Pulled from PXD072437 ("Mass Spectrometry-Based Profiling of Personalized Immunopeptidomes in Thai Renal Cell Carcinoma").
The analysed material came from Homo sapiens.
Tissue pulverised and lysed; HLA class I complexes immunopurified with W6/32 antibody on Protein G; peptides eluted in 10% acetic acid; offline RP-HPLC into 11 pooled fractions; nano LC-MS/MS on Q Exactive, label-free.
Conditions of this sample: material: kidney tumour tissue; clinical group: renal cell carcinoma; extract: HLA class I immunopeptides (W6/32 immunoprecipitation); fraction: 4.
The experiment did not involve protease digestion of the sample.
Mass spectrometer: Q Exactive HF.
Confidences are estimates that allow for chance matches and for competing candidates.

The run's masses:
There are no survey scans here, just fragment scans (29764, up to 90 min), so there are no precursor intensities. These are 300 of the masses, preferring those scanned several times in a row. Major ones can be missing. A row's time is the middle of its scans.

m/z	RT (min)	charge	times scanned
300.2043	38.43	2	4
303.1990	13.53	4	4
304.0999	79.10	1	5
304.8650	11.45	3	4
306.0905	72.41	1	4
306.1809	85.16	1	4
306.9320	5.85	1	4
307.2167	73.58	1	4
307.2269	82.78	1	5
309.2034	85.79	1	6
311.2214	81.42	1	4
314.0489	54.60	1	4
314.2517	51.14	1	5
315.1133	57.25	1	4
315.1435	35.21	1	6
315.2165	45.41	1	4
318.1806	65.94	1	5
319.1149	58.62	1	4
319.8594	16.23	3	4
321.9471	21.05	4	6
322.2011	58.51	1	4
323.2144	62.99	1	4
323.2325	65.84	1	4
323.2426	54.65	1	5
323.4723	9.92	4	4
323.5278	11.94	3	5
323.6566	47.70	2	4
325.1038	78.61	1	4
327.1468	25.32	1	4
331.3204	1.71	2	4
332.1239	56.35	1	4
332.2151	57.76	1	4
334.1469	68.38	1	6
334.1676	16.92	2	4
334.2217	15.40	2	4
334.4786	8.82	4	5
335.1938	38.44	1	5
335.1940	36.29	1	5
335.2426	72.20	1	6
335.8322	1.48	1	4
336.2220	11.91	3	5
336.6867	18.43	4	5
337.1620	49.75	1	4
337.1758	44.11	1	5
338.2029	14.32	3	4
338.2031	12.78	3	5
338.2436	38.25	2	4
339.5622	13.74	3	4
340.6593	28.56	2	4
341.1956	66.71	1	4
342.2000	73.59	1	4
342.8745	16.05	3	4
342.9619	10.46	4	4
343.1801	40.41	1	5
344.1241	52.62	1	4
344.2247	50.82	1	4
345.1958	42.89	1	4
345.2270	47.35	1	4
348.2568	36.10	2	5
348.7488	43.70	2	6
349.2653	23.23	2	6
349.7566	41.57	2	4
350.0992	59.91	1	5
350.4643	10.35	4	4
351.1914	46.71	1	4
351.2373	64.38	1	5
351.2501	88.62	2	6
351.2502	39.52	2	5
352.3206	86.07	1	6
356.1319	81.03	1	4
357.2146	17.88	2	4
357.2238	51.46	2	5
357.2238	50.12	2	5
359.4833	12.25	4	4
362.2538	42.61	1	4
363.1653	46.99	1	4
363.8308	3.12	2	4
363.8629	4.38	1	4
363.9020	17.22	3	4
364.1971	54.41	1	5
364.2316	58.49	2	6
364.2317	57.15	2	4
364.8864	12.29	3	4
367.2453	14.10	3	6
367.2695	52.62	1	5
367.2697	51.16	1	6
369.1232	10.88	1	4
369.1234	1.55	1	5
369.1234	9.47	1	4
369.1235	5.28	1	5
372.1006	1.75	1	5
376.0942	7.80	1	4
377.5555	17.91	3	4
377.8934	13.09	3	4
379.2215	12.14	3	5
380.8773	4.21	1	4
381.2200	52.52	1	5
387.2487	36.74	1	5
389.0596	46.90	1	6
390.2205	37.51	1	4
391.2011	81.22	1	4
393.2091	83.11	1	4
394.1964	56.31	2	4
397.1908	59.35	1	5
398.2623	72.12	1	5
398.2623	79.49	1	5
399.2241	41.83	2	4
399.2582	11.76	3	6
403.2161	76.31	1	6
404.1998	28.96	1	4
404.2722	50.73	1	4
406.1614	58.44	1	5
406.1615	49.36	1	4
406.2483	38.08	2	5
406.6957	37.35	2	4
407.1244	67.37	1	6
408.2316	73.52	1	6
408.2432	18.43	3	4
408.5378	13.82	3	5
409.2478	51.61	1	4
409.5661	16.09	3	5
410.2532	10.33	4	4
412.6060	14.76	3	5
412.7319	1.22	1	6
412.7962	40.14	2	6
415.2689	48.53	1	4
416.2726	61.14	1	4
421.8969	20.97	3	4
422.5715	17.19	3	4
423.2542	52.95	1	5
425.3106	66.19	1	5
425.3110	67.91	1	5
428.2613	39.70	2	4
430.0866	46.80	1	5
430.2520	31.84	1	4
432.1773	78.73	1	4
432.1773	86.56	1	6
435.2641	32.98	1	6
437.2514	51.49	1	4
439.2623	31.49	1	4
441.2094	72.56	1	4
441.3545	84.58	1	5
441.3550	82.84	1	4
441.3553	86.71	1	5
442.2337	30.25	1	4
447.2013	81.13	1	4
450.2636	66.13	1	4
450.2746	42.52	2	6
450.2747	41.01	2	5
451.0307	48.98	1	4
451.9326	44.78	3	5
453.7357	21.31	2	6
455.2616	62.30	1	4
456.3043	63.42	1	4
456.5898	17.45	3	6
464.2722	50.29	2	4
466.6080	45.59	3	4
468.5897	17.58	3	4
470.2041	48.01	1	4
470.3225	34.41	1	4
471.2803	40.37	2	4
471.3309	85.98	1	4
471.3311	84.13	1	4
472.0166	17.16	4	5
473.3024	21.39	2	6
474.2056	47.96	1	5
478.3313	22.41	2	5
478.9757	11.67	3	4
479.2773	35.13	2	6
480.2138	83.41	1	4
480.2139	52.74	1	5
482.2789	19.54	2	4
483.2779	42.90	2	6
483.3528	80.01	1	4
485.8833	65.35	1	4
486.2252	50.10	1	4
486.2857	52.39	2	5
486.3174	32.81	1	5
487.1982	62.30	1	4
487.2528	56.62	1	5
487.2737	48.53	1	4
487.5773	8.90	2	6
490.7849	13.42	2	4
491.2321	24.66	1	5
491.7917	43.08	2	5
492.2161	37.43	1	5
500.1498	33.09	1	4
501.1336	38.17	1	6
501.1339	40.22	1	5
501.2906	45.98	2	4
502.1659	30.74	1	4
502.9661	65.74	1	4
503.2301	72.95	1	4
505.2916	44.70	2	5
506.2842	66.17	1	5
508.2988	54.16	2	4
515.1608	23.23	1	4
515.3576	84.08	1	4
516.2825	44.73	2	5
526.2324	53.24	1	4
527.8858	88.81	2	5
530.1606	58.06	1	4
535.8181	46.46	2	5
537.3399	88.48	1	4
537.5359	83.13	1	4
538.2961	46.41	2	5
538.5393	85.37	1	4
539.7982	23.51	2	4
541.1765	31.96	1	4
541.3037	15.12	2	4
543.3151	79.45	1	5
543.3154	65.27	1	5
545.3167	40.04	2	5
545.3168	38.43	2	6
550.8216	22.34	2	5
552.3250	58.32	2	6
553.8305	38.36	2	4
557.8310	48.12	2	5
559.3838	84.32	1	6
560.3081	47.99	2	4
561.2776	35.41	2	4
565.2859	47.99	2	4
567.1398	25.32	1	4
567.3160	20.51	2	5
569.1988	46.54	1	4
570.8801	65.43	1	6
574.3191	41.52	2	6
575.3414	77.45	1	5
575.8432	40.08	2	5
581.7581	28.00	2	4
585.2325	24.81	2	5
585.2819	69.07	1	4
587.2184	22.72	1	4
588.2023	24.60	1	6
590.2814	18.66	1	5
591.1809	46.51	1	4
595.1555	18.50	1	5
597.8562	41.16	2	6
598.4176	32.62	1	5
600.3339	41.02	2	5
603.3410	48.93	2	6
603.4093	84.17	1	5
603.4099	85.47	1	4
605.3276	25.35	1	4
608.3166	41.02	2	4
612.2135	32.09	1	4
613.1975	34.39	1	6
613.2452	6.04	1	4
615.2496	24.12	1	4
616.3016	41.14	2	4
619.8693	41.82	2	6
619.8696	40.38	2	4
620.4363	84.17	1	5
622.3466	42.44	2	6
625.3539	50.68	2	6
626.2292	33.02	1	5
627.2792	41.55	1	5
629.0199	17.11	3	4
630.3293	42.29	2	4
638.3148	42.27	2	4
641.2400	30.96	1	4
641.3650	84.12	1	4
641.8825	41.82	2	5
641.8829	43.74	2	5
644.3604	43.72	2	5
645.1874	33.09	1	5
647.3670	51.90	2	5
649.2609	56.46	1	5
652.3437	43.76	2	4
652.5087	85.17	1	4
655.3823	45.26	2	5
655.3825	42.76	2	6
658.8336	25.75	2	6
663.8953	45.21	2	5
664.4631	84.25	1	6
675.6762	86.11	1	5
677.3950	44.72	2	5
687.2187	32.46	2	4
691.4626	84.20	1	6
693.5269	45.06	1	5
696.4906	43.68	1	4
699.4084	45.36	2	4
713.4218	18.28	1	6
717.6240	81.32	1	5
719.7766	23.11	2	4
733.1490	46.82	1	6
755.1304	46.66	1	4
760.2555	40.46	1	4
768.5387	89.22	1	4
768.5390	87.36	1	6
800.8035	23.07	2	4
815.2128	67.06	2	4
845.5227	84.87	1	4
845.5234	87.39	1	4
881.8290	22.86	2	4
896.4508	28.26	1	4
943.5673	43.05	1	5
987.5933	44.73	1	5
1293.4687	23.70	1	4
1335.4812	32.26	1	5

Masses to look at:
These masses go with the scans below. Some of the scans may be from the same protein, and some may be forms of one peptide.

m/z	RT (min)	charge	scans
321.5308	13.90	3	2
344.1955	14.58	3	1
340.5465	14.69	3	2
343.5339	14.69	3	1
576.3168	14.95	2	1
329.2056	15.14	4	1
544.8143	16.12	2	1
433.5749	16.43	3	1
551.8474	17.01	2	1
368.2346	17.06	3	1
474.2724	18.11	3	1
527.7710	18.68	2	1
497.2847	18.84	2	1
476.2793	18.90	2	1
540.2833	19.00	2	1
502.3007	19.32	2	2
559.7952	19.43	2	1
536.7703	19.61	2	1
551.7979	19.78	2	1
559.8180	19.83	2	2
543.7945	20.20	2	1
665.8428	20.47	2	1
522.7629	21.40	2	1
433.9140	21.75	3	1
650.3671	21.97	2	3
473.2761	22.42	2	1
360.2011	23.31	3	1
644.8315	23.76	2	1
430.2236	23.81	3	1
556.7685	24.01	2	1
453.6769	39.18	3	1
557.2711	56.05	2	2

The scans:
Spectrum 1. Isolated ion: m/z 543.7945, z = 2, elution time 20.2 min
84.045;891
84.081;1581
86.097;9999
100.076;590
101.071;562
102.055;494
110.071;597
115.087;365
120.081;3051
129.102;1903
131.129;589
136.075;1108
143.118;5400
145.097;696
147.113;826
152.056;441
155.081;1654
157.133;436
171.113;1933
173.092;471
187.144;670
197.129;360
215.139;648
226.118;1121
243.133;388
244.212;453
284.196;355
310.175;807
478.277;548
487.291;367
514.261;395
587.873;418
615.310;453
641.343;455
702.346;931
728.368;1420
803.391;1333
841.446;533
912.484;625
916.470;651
Peak assignments: imm(L/I) 86.097, a2 143.118, imm(F) 120.081, b2 171.113, y1-H2O 129.102, imm(K-NH3) 84.081, y7 803.391, imm(Y) 136.075, y6 702.346, y1 147.113, y2 310.175, internal-LT-CO 187.144, y8 916.470, internal-LT 215.139, y5 615.310, y4 514.261, internal-LT-H2O 197.129, b3 284.196
ID: GILTSTGFYK (99%)
Source protein: AT-rich interactive domain-containing protein 2 (ARID2, Q68CP9)

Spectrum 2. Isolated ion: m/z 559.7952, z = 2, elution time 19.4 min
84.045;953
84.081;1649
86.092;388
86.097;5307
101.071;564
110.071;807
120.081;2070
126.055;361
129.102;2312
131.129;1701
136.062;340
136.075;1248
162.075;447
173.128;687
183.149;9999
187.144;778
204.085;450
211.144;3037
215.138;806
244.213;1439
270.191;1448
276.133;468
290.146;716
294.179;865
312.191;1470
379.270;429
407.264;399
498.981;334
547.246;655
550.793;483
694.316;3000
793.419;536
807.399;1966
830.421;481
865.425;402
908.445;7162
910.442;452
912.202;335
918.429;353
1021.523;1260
Peak assignments: a2 183.149, y7 908.445, imm(L/I) 86.097, b2 211.144, y5 694.316, imm(F) 120.081, y6 807.399, b3 312.191, y8 1021.523, imm(E-H2O) 84.045, b3-H2O 294.179, internal-IT 215.138, internal-IT-CO 187.144, y2 290.146, y4 547.246, imm(Q) 101.071, prec-H2O 2+ 550.793, internal-FQ 276.133, b4-H2O 407.264
ID: PITIFQERD (99%)
Source protein: Glyceraldehyde-3-phosphate dehydrogenase (GAPDH, P04406)

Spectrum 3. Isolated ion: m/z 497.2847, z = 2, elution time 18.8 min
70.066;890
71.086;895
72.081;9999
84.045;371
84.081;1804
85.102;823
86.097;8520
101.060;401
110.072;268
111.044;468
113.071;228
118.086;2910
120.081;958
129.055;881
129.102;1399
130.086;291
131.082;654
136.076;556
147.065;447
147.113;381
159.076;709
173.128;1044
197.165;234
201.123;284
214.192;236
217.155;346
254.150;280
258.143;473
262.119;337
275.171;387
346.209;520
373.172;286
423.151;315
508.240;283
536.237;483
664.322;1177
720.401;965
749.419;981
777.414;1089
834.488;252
Peak assignments: imm(V) 72.081, imm(L/I) 86.097, y1 118.086, imm(K-NH3) 84.081, b6 664.322, b7 777.414, a7 749.419, imm(Y) 136.076, y2 217.155, internal-YSGD 423.151, internal-SGDL 373.172, a2 214.192
ID: KIYSGDLVV (90%)
Source protein: Phosphoinositide 3-kinase adapter protein 1 (PIK3AP1, Q6ZUJ8)

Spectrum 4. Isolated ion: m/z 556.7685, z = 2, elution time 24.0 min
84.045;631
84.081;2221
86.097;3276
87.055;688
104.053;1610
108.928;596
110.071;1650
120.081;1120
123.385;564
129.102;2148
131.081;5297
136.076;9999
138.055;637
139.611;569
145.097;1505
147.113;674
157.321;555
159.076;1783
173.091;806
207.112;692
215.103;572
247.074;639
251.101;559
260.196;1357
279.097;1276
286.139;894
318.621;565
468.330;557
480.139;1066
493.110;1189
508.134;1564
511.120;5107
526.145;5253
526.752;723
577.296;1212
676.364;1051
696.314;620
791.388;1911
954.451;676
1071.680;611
Peak assignments: imm(Y) 136.076, a2 131.081, imm(L/I) 86.097, imm(K-NH3) 84.081, y1-H2O 129.102, y7 791.388, b2 159.076, imm(M) 104.053, y2 260.196, internal-YD 279.097, y5 577.296, y6 676.364, internal-DVA 286.139, y8 954.451, y1 147.113, internal-DM 247.074, internal-DV 215.103, internal-YD-CO 251.101
ID: SAYDVADMLK (99%)
Source protein: Rho GTPase-activating protein 7 (DLC1, Q96QB1)

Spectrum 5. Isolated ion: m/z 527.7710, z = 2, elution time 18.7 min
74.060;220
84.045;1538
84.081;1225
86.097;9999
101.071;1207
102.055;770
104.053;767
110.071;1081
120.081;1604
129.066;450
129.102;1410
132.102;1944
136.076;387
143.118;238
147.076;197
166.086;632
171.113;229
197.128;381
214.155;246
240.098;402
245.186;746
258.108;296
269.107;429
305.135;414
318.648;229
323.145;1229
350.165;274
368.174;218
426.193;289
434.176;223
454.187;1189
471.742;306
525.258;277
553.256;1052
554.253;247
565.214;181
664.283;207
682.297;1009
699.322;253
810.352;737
Peak assignments: imm(L/I) 86.097, y1 132.102, imm(E-H2O) 84.045, b3 323.145, imm(Q) 101.071, b4 454.187, imm(H) 110.071, b5 553.256, b6 682.297, imm(E) 102.055, imm(M) 104.053, y2 245.186, b7 810.352, internal-HM 269.107, b3-H2O 305.135, internal-EQ-H2O 240.098, internal-EQ 258.108, a4 426.193, a5 525.258, internal-HMV 368.174, b6-H2O 664.283
ID: GQHMVEQLL (99%)
Source protein: Sterol-4-alpha-carboxylate 3-dehydrogenase, decarboxylating (NSDHL, Q15738)

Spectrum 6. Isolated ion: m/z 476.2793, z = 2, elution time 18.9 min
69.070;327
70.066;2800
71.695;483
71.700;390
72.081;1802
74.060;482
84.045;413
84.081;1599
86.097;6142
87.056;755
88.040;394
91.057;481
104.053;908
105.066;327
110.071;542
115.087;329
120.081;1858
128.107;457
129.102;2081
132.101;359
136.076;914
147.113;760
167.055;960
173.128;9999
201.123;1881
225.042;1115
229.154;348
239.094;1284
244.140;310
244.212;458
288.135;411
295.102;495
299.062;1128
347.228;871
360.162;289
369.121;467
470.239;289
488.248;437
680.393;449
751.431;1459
Peak assignments: a2 173.128, imm(L/I) 86.097, y1-H2O 129.102, b2 201.123, imm(F) 120.081, imm(V) 72.081, imm(K-NH3) 84.081, y7 751.431, y3 347.228, y1 147.113, imm(T) 74.060, y6 680.393, b5-H2O 488.248, y2-NH3 229.154
ID: SIASFVTVK (95%)
Source protein: Pogo transposable element with ZNF domain (POGZ, Q7Z3K3)

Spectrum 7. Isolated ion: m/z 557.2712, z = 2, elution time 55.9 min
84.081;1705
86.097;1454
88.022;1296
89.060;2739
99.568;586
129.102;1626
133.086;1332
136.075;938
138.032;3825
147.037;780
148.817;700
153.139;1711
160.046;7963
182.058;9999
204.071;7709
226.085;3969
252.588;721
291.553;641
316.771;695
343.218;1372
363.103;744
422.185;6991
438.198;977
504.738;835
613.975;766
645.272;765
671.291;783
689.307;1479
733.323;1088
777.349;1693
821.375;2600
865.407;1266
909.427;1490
Peak assignments: no ion series assigned
ID: no reliable match

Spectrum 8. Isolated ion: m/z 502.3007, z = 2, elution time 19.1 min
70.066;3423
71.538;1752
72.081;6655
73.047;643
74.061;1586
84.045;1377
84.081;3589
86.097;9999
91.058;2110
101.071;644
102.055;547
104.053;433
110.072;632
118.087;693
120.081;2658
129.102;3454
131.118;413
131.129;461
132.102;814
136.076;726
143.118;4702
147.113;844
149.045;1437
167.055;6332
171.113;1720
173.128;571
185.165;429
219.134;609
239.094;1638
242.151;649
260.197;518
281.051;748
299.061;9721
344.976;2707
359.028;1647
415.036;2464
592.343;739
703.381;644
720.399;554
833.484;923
Peak assignments: imm(L/I) 86.097, imm(V) 72.081, a2 143.118, imm(K-NH3) 84.081, y1-H2O 129.102, imm(F) 120.081, b2 171.113, imm(Q-NH3) 84.045, y7 833.484, y1 147.113, y5 592.343, imm(Q) 101.071, y6-NH3 703.381, y6 720.399, y2 260.197
ID: AVLQNAFLK (98%)
Source protein: WD repeat and FYVE domain-containing protein 3 (WDFY3, Q8IZQ1)

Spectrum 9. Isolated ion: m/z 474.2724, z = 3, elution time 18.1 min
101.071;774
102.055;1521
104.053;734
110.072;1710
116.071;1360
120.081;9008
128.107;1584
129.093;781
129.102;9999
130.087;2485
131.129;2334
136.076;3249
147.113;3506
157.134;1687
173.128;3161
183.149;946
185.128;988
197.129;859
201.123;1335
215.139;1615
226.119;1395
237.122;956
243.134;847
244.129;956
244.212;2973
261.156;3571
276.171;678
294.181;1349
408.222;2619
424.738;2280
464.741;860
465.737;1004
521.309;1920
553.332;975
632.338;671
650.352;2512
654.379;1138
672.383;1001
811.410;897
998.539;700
Peak assignments: y1-H2O 129.102, imm(F) 120.081, y2 261.156, y1 147.113, y3 408.222, y5 650.352, y1-NH3 130.087, y4 521.309, imm(E) 102.055, b6-H2O 654.379, b5-H2O 553.332, y2-NH3 244.129, y5-H2O 632.338
ID: KVLETTVEIFNK (99%)
Source protein: Vacuolar protein sorting-associated protein 35 (VPS35, Q96QK1)

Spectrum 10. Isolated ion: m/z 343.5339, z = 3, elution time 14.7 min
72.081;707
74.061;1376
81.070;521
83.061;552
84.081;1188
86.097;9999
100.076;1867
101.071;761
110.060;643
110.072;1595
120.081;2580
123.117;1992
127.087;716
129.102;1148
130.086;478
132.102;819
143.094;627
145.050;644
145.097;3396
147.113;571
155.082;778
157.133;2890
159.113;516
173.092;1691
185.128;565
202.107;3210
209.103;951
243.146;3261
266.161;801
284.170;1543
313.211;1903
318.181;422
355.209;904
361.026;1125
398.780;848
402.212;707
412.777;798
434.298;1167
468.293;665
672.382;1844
Peak assignments: imm(L/I) 86.097, a2 145.097, internal-AL-CO 157.133, imm(F) 120.081, y6 672.382, b2 173.092, imm(H) 110.072, y2 284.170, y1 2+ 74.061, imm(K-NH3) 84.081, y1-H2O 129.102, internal-AH 209.103, y3 355.209, y2-H2O 266.161, b2-H2O 155.082, y4 468.293, y1 147.113, internal-AL 185.128, y1-NH3 130.086, internal-LGF 318.181
ID: ATALGFLAHK (99%)
Source protein: Amine oxidase [flavin-containing] B (MAOB, P27338)

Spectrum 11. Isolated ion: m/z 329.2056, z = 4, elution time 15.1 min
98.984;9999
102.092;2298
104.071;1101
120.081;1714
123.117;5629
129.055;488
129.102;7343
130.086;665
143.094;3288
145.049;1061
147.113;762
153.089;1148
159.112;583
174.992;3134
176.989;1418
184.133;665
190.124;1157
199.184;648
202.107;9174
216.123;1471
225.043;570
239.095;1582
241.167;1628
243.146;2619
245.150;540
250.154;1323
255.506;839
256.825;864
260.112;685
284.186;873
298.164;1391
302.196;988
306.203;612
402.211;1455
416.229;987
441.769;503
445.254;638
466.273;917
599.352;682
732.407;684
Peak assignments: a2 129.102, imm(F) 120.081, y7 2+ 466.273, y1 147.113, y5 732.407, y1-NH3 130.086
ID: GVIIAKKYFFK (90%)
Source protein: Hepatitis A virus cellular receptor 1 (HAVCR1, Q96D42)

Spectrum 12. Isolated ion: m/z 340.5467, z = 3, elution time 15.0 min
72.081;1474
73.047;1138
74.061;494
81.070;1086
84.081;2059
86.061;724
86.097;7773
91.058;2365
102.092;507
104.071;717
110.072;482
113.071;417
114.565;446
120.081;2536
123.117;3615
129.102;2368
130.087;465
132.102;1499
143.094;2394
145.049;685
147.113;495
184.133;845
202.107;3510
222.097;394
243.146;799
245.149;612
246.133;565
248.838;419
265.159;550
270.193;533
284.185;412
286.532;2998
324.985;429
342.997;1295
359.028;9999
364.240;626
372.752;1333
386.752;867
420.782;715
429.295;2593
Peak assignments: imm(L/I) 86.097, imm(F) 120.081, y1-H2O 129.102, imm(K-NH3) 84.081, imm(V) 72.081, y1 147.113, y1 2+ 74.061, y1-NH3 130.087
ID: GTFGLKGLVK (35%)
Source protein: Zinc finger protein 512B (ZNF512B, Q96KM6), if the peptide is right

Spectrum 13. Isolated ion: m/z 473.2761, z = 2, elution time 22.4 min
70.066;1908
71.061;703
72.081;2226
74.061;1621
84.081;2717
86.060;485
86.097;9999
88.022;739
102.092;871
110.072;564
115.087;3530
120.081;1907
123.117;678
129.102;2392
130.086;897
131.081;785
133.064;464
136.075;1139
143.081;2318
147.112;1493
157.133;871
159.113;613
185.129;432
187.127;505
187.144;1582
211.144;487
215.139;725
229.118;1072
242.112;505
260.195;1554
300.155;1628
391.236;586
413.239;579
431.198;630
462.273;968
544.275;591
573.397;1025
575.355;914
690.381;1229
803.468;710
Peak assignments: imm(L/I) 86.097, a2 115.087, imm(K-NH3) 84.081, y1-H2O 129.102, b2 143.081, internal-ALD 300.155, y2 260.195, y1 147.112, y6 690.381, internal-LD 229.118, y4 462.273, y5 575.355, y1-NH3 130.086, internal-AL-CO 157.133, y7 803.468, internal-DIAM 431.198, y3 391.236, internal-ALDI 413.239, internal-AL 185.129
ID: AALDIAMIK (99%)
Source protein: Acyl-CoA dehydrogenase family member 10 (ACAD10, Q6JQN1)

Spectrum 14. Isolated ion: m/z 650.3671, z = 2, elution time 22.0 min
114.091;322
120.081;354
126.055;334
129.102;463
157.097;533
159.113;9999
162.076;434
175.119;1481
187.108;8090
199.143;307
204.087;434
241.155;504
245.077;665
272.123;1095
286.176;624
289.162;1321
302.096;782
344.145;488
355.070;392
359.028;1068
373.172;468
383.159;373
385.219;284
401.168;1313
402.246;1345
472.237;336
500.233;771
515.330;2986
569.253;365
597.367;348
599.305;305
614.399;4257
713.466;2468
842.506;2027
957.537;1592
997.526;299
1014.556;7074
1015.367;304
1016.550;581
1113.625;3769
Peak assignments: a2 159.113, b2 187.108, y9 1014.556, y5 614.399, y10 1113.625, y4 515.330, y6 713.466, y7 842.506, y8 957.537, y1 175.119, y3 402.246, y2 289.162, internal-VGDE 401.168, internal-VGD 272.123, internal-GDE 302.096, internal-DE 245.077, b3 286.176, internal-VG 157.097, internal-DEV 344.145, internal-VG-CO 129.102, b6-H2O 569.253, y5-NH3 597.367, internal-VV 199.143, y9-NH3 997.526, y3-NH3 385.219
ID: SVVGDEVVLINR (99%)
Source protein: A-kinase anchor protein 1, mitochondrial (AKAP1, Q92667)

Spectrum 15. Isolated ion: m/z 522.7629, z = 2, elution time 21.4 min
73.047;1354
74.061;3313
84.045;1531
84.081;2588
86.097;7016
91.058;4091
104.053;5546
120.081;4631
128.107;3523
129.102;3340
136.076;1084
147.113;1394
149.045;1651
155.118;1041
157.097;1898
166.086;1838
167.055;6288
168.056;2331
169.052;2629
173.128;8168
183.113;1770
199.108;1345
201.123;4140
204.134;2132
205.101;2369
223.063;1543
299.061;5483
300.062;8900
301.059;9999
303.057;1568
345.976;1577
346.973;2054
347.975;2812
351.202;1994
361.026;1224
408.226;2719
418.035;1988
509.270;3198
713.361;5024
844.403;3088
Peak assignments: a2 173.128, imm(M) 104.053, y7 713.361, imm(F) 120.081, b2 201.123, y1-H2O 129.102, imm(T) 74.061, y5 509.270, y8 844.403, y4 408.226, imm(K-NH3) 84.081, y2 204.134, y3 351.202, b2-H2O 183.113, y1 147.113
ID: VTMGFTGFGK (99%)
Source protein: WD repeat-containing protein 70 (WDR70, Q9NW82)

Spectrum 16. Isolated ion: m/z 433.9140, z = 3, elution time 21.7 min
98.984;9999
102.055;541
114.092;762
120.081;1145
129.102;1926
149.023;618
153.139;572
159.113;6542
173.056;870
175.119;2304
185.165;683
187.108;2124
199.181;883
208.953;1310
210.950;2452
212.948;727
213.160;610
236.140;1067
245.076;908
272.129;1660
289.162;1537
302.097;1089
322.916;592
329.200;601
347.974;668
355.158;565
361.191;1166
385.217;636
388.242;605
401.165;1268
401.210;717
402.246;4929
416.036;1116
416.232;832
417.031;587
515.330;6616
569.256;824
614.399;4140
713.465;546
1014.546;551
The same neutral mass as scan 14, in a different charge state and at about the same time. The peaks in common include that scan's b2, y1, y2, y3, y4, y5 and y6.
Peak assignments: y4 515.330, a2 159.113, y3 402.246, y5 614.399, y1 175.119, b2 187.108, y2 289.162, internal-VGDE 401.165, internal-GDE 302.097, internal-DE 245.076, internal-GD 173.056, b6-H2O 569.256, internal-VL-CO 185.165, y3-NH3 385.217, internal-VL 213.160, y6 713.465, imm(E) 102.055
ID: SVVGDEVVLINR (99%)
Source protein: A-kinase anchor protein 1, mitochondrial (AKAP1, Q92667)

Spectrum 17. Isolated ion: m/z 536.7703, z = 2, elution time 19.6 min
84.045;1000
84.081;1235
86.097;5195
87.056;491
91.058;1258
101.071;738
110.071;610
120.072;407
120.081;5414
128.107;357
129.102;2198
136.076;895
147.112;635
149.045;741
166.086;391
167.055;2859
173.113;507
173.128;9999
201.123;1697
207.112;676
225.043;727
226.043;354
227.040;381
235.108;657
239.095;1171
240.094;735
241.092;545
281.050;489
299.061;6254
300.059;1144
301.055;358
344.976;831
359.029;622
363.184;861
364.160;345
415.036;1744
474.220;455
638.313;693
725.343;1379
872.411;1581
Peak assignments: a2 173.128, imm(F) 120.081, imm(L/I) 86.097, y1-H2O 129.102, b2 201.123, y7 872.411, y6 725.343, imm(K-NH3) 84.081, imm(E-H2O) 84.045, y3 363.184, imm(Q) 101.071, y5 638.313, internal-FS-CO 207.112, internal-FS 235.108, y1 147.112, y4-NH3 474.220
ID: SIFSFQSEK (98%)
Source protein: Peroxisomal ATPase PEX1 (PEX1, O43933)

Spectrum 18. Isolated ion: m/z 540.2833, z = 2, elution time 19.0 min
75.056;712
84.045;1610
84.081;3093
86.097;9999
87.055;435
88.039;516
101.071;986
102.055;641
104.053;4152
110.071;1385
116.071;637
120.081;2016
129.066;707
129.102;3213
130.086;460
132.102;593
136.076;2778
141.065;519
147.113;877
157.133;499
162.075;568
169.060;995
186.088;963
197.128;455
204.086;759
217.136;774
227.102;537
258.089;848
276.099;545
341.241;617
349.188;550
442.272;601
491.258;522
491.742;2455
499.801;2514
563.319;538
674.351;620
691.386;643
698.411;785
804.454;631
Peak assignments: imm(L/I) 86.097, imm(M) 104.053, y1-H2O 129.102, imm(K-NH3) 84.081, imm(Q-NH3) 84.045, imm(Q) 101.071, y1 147.113, b3-H2O 258.089, y6 691.386, y7 804.454, y6-NH3 674.351, y3 349.188, b3 276.099, y5 563.319, y1-NH3 130.086
ID: GSMIQTLAMK (99%)
Source protein: Histone-lysine N-methyltransferase ASH1L (ASH1L, Q9NR48)

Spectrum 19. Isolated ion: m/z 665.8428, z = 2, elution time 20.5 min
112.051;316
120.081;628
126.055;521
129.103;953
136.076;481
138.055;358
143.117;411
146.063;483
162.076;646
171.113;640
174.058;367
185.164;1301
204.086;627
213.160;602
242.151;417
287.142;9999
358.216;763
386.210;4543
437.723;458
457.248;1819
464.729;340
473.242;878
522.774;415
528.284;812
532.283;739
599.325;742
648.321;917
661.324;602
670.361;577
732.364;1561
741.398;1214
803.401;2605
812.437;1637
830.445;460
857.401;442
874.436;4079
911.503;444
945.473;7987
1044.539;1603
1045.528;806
Peak assignments: b2 287.142, y9 945.473, b3 386.210, y8 874.436, y7 803.401, b4 457.248, y10 1044.539, y6 732.364, internal-LV-CO 185.164, y9 2+ 473.242, b5 528.284, a3 358.216, b6 599.325, y4 532.283, internal-VA 171.113, internal-LV 213.160, y5 661.324, b7 670.361, a1 146.063, y8 2+ 437.723, internal-VAA 242.151, y10 2+ 522.774, internal-VA-CO 143.117, b1 174.058, y9-NH3 2+ 464.729
ID: [Acetyl]-MLVAAAAERNKD (99%)
Source protein: Methyltransferase-like 26 (METTL26, Q96S19)

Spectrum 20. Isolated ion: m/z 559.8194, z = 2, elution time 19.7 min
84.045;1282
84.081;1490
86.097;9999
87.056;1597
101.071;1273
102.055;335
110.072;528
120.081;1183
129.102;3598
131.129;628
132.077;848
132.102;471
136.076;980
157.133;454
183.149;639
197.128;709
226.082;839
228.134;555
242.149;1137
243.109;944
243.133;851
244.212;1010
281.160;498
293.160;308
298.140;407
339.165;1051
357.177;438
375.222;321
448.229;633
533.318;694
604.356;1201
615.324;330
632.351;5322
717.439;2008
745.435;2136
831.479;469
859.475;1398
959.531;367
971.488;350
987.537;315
Peak assignments: imm(L/I) 86.097, b5 632.351, b6 745.435, a6 717.439, imm(N) 87.056, b7 859.475, imm(Q-NH3) 84.045, imm(Q) 101.071, a5 604.356, y2-H2O 242.149, imm(Y) 136.076, internal-NQ 243.109, y2-NH3 243.133, b3 448.229, internal-IN 228.134, b4 2+ 281.160, y1 132.102, a7 831.479, y3-NH3 357.177, b5-NH3 615.324, b8 987.537
ID: RQYLAINQI (98%)
Source protein: Inositol 1,4,5-trisphosphate-gated calcium channel ITPR2 (ITPR2, Q14571)

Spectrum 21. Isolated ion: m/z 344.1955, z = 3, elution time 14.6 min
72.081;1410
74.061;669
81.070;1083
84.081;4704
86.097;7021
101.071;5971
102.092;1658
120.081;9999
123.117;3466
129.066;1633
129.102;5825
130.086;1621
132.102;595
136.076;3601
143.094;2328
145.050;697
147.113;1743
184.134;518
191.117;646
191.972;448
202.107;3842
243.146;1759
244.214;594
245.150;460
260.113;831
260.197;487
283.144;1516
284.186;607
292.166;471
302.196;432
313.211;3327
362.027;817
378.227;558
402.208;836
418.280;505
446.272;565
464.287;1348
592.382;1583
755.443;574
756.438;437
Peak assignments: imm(F) 120.081, imm(L/I) 86.097, a2 101.071, y1-H2O 129.102, imm(K-NH3) 84.081, imm(Y) 136.076, y1 147.113, b2 129.066, y1-NH3 130.086, y5 592.382, y4 464.287, y1 2+ 74.061, y6 755.443, y6 2+ 378.227, y2 260.197, internal-YK 292.166
ID: GAFYKGFIK (99%)
Source protein: RNA-binding protein FXR1 (FXR1, P51114)

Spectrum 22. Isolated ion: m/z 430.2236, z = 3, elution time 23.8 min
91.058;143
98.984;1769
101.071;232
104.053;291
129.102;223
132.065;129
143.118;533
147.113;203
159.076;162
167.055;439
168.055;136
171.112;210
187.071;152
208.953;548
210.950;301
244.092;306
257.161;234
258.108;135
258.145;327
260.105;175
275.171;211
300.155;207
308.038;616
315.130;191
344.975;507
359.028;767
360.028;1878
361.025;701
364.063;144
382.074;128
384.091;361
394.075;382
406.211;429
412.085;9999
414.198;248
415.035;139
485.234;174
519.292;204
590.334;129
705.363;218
Peak assignments: a2 143.118, y3 406.211, y2-NH3 258.145, imm(M) 104.053, b4 414.198, y2-H2O 257.161, imm(Q) 101.071, y1-H2O 129.102, y6 705.363, y2 275.171, b2 171.112, y4 519.292, y1 147.113, b5 485.234, y5 590.334
ID: AVQDAVDALMQK (90%)
Source protein: Ran GTPase-activating protein 1 (RANGAP1, P46060)

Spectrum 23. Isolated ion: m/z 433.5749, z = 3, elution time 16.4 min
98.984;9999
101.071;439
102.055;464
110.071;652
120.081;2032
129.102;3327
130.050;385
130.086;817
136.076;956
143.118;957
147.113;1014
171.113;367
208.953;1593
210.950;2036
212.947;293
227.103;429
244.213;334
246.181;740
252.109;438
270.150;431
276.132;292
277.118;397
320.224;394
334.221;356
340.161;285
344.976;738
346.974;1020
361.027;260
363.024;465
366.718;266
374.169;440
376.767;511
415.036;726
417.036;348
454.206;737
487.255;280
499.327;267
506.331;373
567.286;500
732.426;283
Peak assignments: y1-H2O 129.102, imm(F) 120.081, y1 147.113, y1-NH3 130.086, y2 246.181, b4 454.206, imm(H) 110.071, b5 567.286, imm(E) 102.055, internal-PEF 374.169, y4 506.331, b3 340.161, y6 732.426, internal-LPEF 487.255, y6 2+ 366.718
ID: TTHNLPEFIVK (99%)
Source protein: Plexin-B2 (PLXNB2, O15031)

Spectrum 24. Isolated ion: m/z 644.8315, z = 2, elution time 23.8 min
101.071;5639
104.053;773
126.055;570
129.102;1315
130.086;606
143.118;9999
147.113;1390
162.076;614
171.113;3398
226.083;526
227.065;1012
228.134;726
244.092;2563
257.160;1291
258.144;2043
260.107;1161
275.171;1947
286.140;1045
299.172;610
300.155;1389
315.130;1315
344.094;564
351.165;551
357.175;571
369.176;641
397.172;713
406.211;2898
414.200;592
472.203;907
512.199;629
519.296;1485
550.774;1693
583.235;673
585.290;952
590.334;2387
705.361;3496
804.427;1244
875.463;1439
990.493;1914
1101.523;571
The same neutral mass as scan 22, in a different charge state and at about the same time. Shared peaks include that scan's b2, b4, y1, y2, y3, y4, y5 and y6.
Peak assignments: a2 143.118, imm(Q) 101.071, y6 705.361, b2 171.113, y3 406.211, internal-QD 244.092, y5 590.334, y2-NH3 258.144, y2 275.171, y9 990.493, y10-H2O 2+ 550.774, y4 519.296, y8 875.463, y1 147.113, internal-DAL 300.155, y1-H2O 129.102, internal-QDA 315.130, y2-H2O 257.160, y7 804.427, internal-MQ 260.107, internal-DAV 286.140, imm(M) 104.053, internal-VQ 228.134, b4-NH3 397.172, b3 299.172, y1-NH3 130.086, b4 414.200, y10-NH3 1101.523, internal-AVDA 357.175
ID: AVQDAVDALMQK (99%)
Source protein: Ran GTPase-activating protein 1 (RANGAP1, P46060)

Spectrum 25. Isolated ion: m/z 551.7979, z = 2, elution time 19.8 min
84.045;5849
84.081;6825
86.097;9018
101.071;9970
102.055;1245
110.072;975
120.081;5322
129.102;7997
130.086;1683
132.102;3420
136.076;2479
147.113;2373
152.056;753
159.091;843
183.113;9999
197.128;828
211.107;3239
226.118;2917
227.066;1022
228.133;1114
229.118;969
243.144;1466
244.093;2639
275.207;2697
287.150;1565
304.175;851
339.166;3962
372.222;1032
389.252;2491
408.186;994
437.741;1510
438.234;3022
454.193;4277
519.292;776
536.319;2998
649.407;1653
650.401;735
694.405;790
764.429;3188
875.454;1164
Peak assignments: a2 183.113, imm(Q) 101.071, imm(L/I) 86.097, y1-H2O 129.102, imm(K-NH3) 84.081, a1 84.045, imm(F) 120.081, b4 454.193, b3 339.166, b2 211.107, y6 764.429, y7-NH3 2+ 438.234, y4 536.319, y2 275.207, internal-QD 244.093, y3 389.252, y1 147.113, y1-NH3 130.086, y5 649.407, y7-H2O 2+ 437.741, internal-NK 243.144, y7-NH3 875.454, internal-VQ 228.133, y3-NH3 372.222, internal-DL 229.118, y4-NH3 519.292
ID: [Gln->pyro-Glu]-QVQDLFNKK (99%)
Source protein: General transcription factor II-I repeat domain-containing protein 1 (GTF2IRD1, Q9UHL9)

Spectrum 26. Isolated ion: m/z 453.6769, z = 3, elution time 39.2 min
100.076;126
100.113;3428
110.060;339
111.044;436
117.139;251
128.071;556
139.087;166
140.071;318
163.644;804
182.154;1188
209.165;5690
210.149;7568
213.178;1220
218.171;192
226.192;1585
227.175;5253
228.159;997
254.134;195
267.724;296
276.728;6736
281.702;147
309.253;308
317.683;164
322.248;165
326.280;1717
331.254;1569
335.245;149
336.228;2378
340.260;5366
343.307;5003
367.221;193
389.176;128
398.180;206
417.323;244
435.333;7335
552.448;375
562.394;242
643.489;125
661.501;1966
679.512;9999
Peak assignments: b6 679.512, b4-H2O 435.333, b2-H2O 209.165, b3 340.260, b2 227.175, b6-H2O 661.501, b3-H2O 322.248
ID: LLLLLLLLLLLP-[Amidated] (65%)
Source protein: Plexin-A1 (PLXNA1, Q9UIW2), if the peptide is right

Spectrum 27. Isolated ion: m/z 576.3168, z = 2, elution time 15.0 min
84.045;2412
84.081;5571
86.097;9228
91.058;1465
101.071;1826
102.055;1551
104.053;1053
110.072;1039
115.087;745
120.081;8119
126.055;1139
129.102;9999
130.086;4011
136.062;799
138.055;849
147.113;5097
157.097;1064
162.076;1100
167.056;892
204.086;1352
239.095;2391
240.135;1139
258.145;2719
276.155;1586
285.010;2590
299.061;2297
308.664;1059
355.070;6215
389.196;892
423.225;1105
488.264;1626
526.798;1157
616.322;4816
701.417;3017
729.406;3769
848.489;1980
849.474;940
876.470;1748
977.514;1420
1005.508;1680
Peak assignments: y1-H2O 129.102, imm(L/I) 86.097, imm(F) 120.081, imm(K-NH3) 84.081, y1 147.113, b5 616.322, y1-NH3 130.086, b6 729.406, a6 701.417, y2-H2O 258.145, imm(E-H2O) 84.045, imm(Q) 101.071, b7 876.470, b8 1005.508, b4 488.264, y2 276.155, imm(E) 102.055, y8-H2O 977.514, y3 423.225, b5 2+ 308.664, imm(M) 104.053, b3 389.196
ID: RTMVQLFEK (99%)
Source protein: Signal recognition particle receptor subunit alpha (SRPRA, P08240)

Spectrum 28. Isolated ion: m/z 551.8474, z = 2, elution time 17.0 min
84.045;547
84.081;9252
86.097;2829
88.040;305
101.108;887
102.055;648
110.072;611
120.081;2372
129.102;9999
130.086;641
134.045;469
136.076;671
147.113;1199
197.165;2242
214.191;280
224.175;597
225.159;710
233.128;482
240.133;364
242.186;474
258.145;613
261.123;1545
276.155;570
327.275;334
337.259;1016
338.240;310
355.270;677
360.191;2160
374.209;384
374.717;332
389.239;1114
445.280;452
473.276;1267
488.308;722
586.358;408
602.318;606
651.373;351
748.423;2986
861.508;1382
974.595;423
Peak assignments: y1-H2O 129.102, imm(K-NH3) 84.081, y6 748.423, imm(L/I) 86.097, internal-PYV 360.191, y7 861.508, internal-LPYV 473.276, y1 147.113, y3 389.239, b3-H2O 337.259, a1 101.108, y4 488.308, b2-NH3 225.159, b3 355.270, imm(Y) 136.076, imm(E) 102.055, y1-NH3 130.086, y2-H2O 258.145, internal-PYVLE 602.318, b2-H2O 224.175, y2 276.155, imm(E-H2O) 84.045, b2 242.186, y8 974.595, internal-LPY 374.209, y5 651.373, a3 327.275, y6 2+ 374.717, a2 214.191
ID: KLLPYVLEK (99%)
Source protein: Inhibin beta B chain (INHBB, P09529)

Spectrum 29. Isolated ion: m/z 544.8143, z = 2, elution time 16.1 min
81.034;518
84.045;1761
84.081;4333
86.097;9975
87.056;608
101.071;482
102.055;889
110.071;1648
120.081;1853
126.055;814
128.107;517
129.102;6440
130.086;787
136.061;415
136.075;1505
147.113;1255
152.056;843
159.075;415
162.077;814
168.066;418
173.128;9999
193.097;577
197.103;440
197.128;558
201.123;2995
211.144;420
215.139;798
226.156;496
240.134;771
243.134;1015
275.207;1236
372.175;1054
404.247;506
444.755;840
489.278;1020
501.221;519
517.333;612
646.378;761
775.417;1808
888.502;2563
Peak assignments: a2 173.128, imm(L/I) 86.097, y1-H2O 129.102, imm(K-NH3) 84.081, b2 201.123, y7 888.502, y6 775.417, imm(E-H2O) 84.045, y1 147.113, y2 275.207, internal-IEE 372.175, internal-IE 243.134, imm(E) 102.055, y7 2+ 444.755, internal-IE-CO 215.139, y1-NH3 130.086, y5 646.378, y4 517.333, internal-EELE 501.221, y3 404.247
ID: SIIEELEKK (99%)
Source protein: Angiopoietin-2 (ANGPT2, O15123)

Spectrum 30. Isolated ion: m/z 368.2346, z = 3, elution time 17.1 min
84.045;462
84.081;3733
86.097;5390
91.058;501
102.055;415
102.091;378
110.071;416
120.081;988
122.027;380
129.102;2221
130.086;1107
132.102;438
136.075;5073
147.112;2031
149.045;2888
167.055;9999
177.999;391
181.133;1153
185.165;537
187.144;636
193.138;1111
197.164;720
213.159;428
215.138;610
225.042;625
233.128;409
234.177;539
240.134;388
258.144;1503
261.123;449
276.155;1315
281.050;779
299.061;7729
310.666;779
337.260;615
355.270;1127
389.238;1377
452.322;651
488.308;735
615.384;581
Same neutral mass as scan 28, in a different charge state and at about the same time. Recurring here: that scan's b3, y1, y2, y3 and y4.
Peak assignments: imm(L/I) 86.097, imm(Y) 136.075, imm(K-NH3) 84.081, y1-H2O 129.102, y1 147.112, y2-H2O 258.144, y3 389.238, y2 276.155, b3 355.270, y1-NH3 130.086, y4 488.308, b4 452.322, b3-H2O 337.260, b5 615.384, imm(E-H2O) 84.045, imm(E) 102.055
ID: KLLPYVLEK (99%)
Source protein: Inhibin beta B chain (INHBB, P09529)

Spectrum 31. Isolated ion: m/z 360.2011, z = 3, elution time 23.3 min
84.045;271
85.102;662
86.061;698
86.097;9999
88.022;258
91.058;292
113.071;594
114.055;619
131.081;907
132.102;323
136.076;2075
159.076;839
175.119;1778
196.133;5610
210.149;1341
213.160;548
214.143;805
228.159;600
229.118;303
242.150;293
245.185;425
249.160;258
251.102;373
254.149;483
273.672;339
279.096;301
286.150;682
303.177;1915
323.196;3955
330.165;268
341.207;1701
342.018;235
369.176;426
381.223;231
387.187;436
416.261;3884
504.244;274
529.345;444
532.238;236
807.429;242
Peak assignments: imm(L/I) 86.097, y3 416.261, imm(Y) 136.076, y2 303.177, y1 175.119, a2 131.081, b2 159.076, y2-NH3 286.150, b3-H2O 254.149, y4 529.345, b4 387.187, b4-H2O 369.176, internal-DY-CO 251.102, internal-LD 229.118, internal-DY 279.096, internal-LQ 242.150, imm(Q-NH3) 84.045, internal-TLD 330.165, y6 807.429, b5-H2O 532.238
ID: GTLDYILQR (99%)
Source protein: Alpha-ketoglutarate-dependent dioxygenase FTO (FTO, Q9C0B1)

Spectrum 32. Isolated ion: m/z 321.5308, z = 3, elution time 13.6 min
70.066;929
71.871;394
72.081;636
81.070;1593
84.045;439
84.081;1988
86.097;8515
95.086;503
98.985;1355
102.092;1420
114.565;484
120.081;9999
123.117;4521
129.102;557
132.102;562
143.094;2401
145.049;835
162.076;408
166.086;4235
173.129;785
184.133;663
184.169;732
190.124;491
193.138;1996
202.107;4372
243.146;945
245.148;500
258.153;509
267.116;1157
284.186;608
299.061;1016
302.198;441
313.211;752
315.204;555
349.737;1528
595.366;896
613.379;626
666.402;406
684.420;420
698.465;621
Peak assignments: imm(F) 120.081, imm(L/I) 86.097, y1 166.086, imm(K-NH3) 84.081, b6-H2O 595.366, b6 613.379
ID: KRLGASLAF (90%)
Source protein: DNA-dependent protein kinase catalytic subunit (PRKDC, P78527)

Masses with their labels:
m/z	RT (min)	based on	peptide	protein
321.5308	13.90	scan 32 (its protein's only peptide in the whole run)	KRLGASLAF	PRKDC (rests on one peptide)
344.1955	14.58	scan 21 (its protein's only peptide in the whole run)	GAFYKGFIK	FXR1 (rests on one peptide)
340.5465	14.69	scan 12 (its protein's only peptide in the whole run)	GTFGLKGLVK (only a guess)	ZNF512B, if the peptide is right (rests on one peptide)
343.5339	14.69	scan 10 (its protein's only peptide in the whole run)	ATALGFLAHK	MAOB (rests on one peptide)
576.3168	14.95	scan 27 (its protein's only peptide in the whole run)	RTMVQLFEK	SRPRA (rests on one peptide)
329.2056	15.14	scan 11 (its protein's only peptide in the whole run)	GVIIAKKYFFK	HAVCR1 (rests on one peptide)
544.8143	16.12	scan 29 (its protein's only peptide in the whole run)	SIIEELEKK	ANGPT2 (rests on one peptide)
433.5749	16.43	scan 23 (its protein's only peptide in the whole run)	TTHNLPEFIVK	PLXNB2 (rests on one peptide)
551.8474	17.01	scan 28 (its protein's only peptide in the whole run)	KLLPYVLEK	INHBB (rests on one peptide)
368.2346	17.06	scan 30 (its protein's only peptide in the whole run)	KLLPYVLEK	INHBB (rests on one peptide)
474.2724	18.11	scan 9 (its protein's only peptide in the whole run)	KVLETTVEIFNK	VPS35 (rests on one peptide)
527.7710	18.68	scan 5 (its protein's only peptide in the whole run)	GQHMVEQLL	NSDHL (rests on one peptide)
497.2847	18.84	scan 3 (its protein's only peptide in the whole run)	KIYSGDLVV	PIK3AP1 (rests on one peptide)
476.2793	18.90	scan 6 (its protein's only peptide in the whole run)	SIASFVTVK	POGZ (rests on one peptide)
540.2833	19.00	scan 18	GSMIQTLAMK	ASH1L
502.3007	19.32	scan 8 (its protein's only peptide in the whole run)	AVLQNAFLK	WDFY3 (rests on one peptide)
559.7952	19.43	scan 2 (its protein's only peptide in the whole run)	PITIFQERD	GAPDH (rests on one peptide)
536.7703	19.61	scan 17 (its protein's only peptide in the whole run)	SIFSFQSEK	PEX1 (rests on one peptide)
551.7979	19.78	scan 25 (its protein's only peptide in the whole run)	[Gln->pyro-Glu]-QVQDLFNKK	GTF2IRD1 (rests on one peptide)
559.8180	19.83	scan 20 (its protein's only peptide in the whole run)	RQYLAINQI	ITPR2 (rests on one peptide)
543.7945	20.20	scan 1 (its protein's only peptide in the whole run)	GILTSTGFYK	ARID2 (rests on one peptide)
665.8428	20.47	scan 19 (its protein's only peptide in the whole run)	[Acetyl]-MLVAAAAERNKD	METTL26 (rests on one peptide)
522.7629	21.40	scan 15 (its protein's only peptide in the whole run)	VTMGFTGFGK	WDR70 (rests on one peptide)
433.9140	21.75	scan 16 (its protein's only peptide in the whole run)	SVVGDEVVLINR	AKAP1 (rests on one peptide)
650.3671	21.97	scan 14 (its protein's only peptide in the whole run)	SVVGDEVVLINR	AKAP1 (rests on one peptide)
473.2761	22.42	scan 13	AALDIAMIK	ACAD10
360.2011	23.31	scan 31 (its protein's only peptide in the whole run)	GTLDYILQR	FTO (rests on one peptide)
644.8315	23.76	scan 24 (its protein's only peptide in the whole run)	AVQDAVDALMQK	RANGAP1 (rests on one peptide)
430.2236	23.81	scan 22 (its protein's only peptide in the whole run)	AVQDAVDALMQK	RANGAP1 (rests on one peptide)
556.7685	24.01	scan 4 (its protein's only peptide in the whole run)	SAYDVADMLK	DLC1 (rests on one peptide)
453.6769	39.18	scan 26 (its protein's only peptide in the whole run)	LLLLLLLLLLLP-[Amidated] (uncertain)	PLXNA1, if the peptide is right (rests on one peptide)
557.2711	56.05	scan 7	unknown	-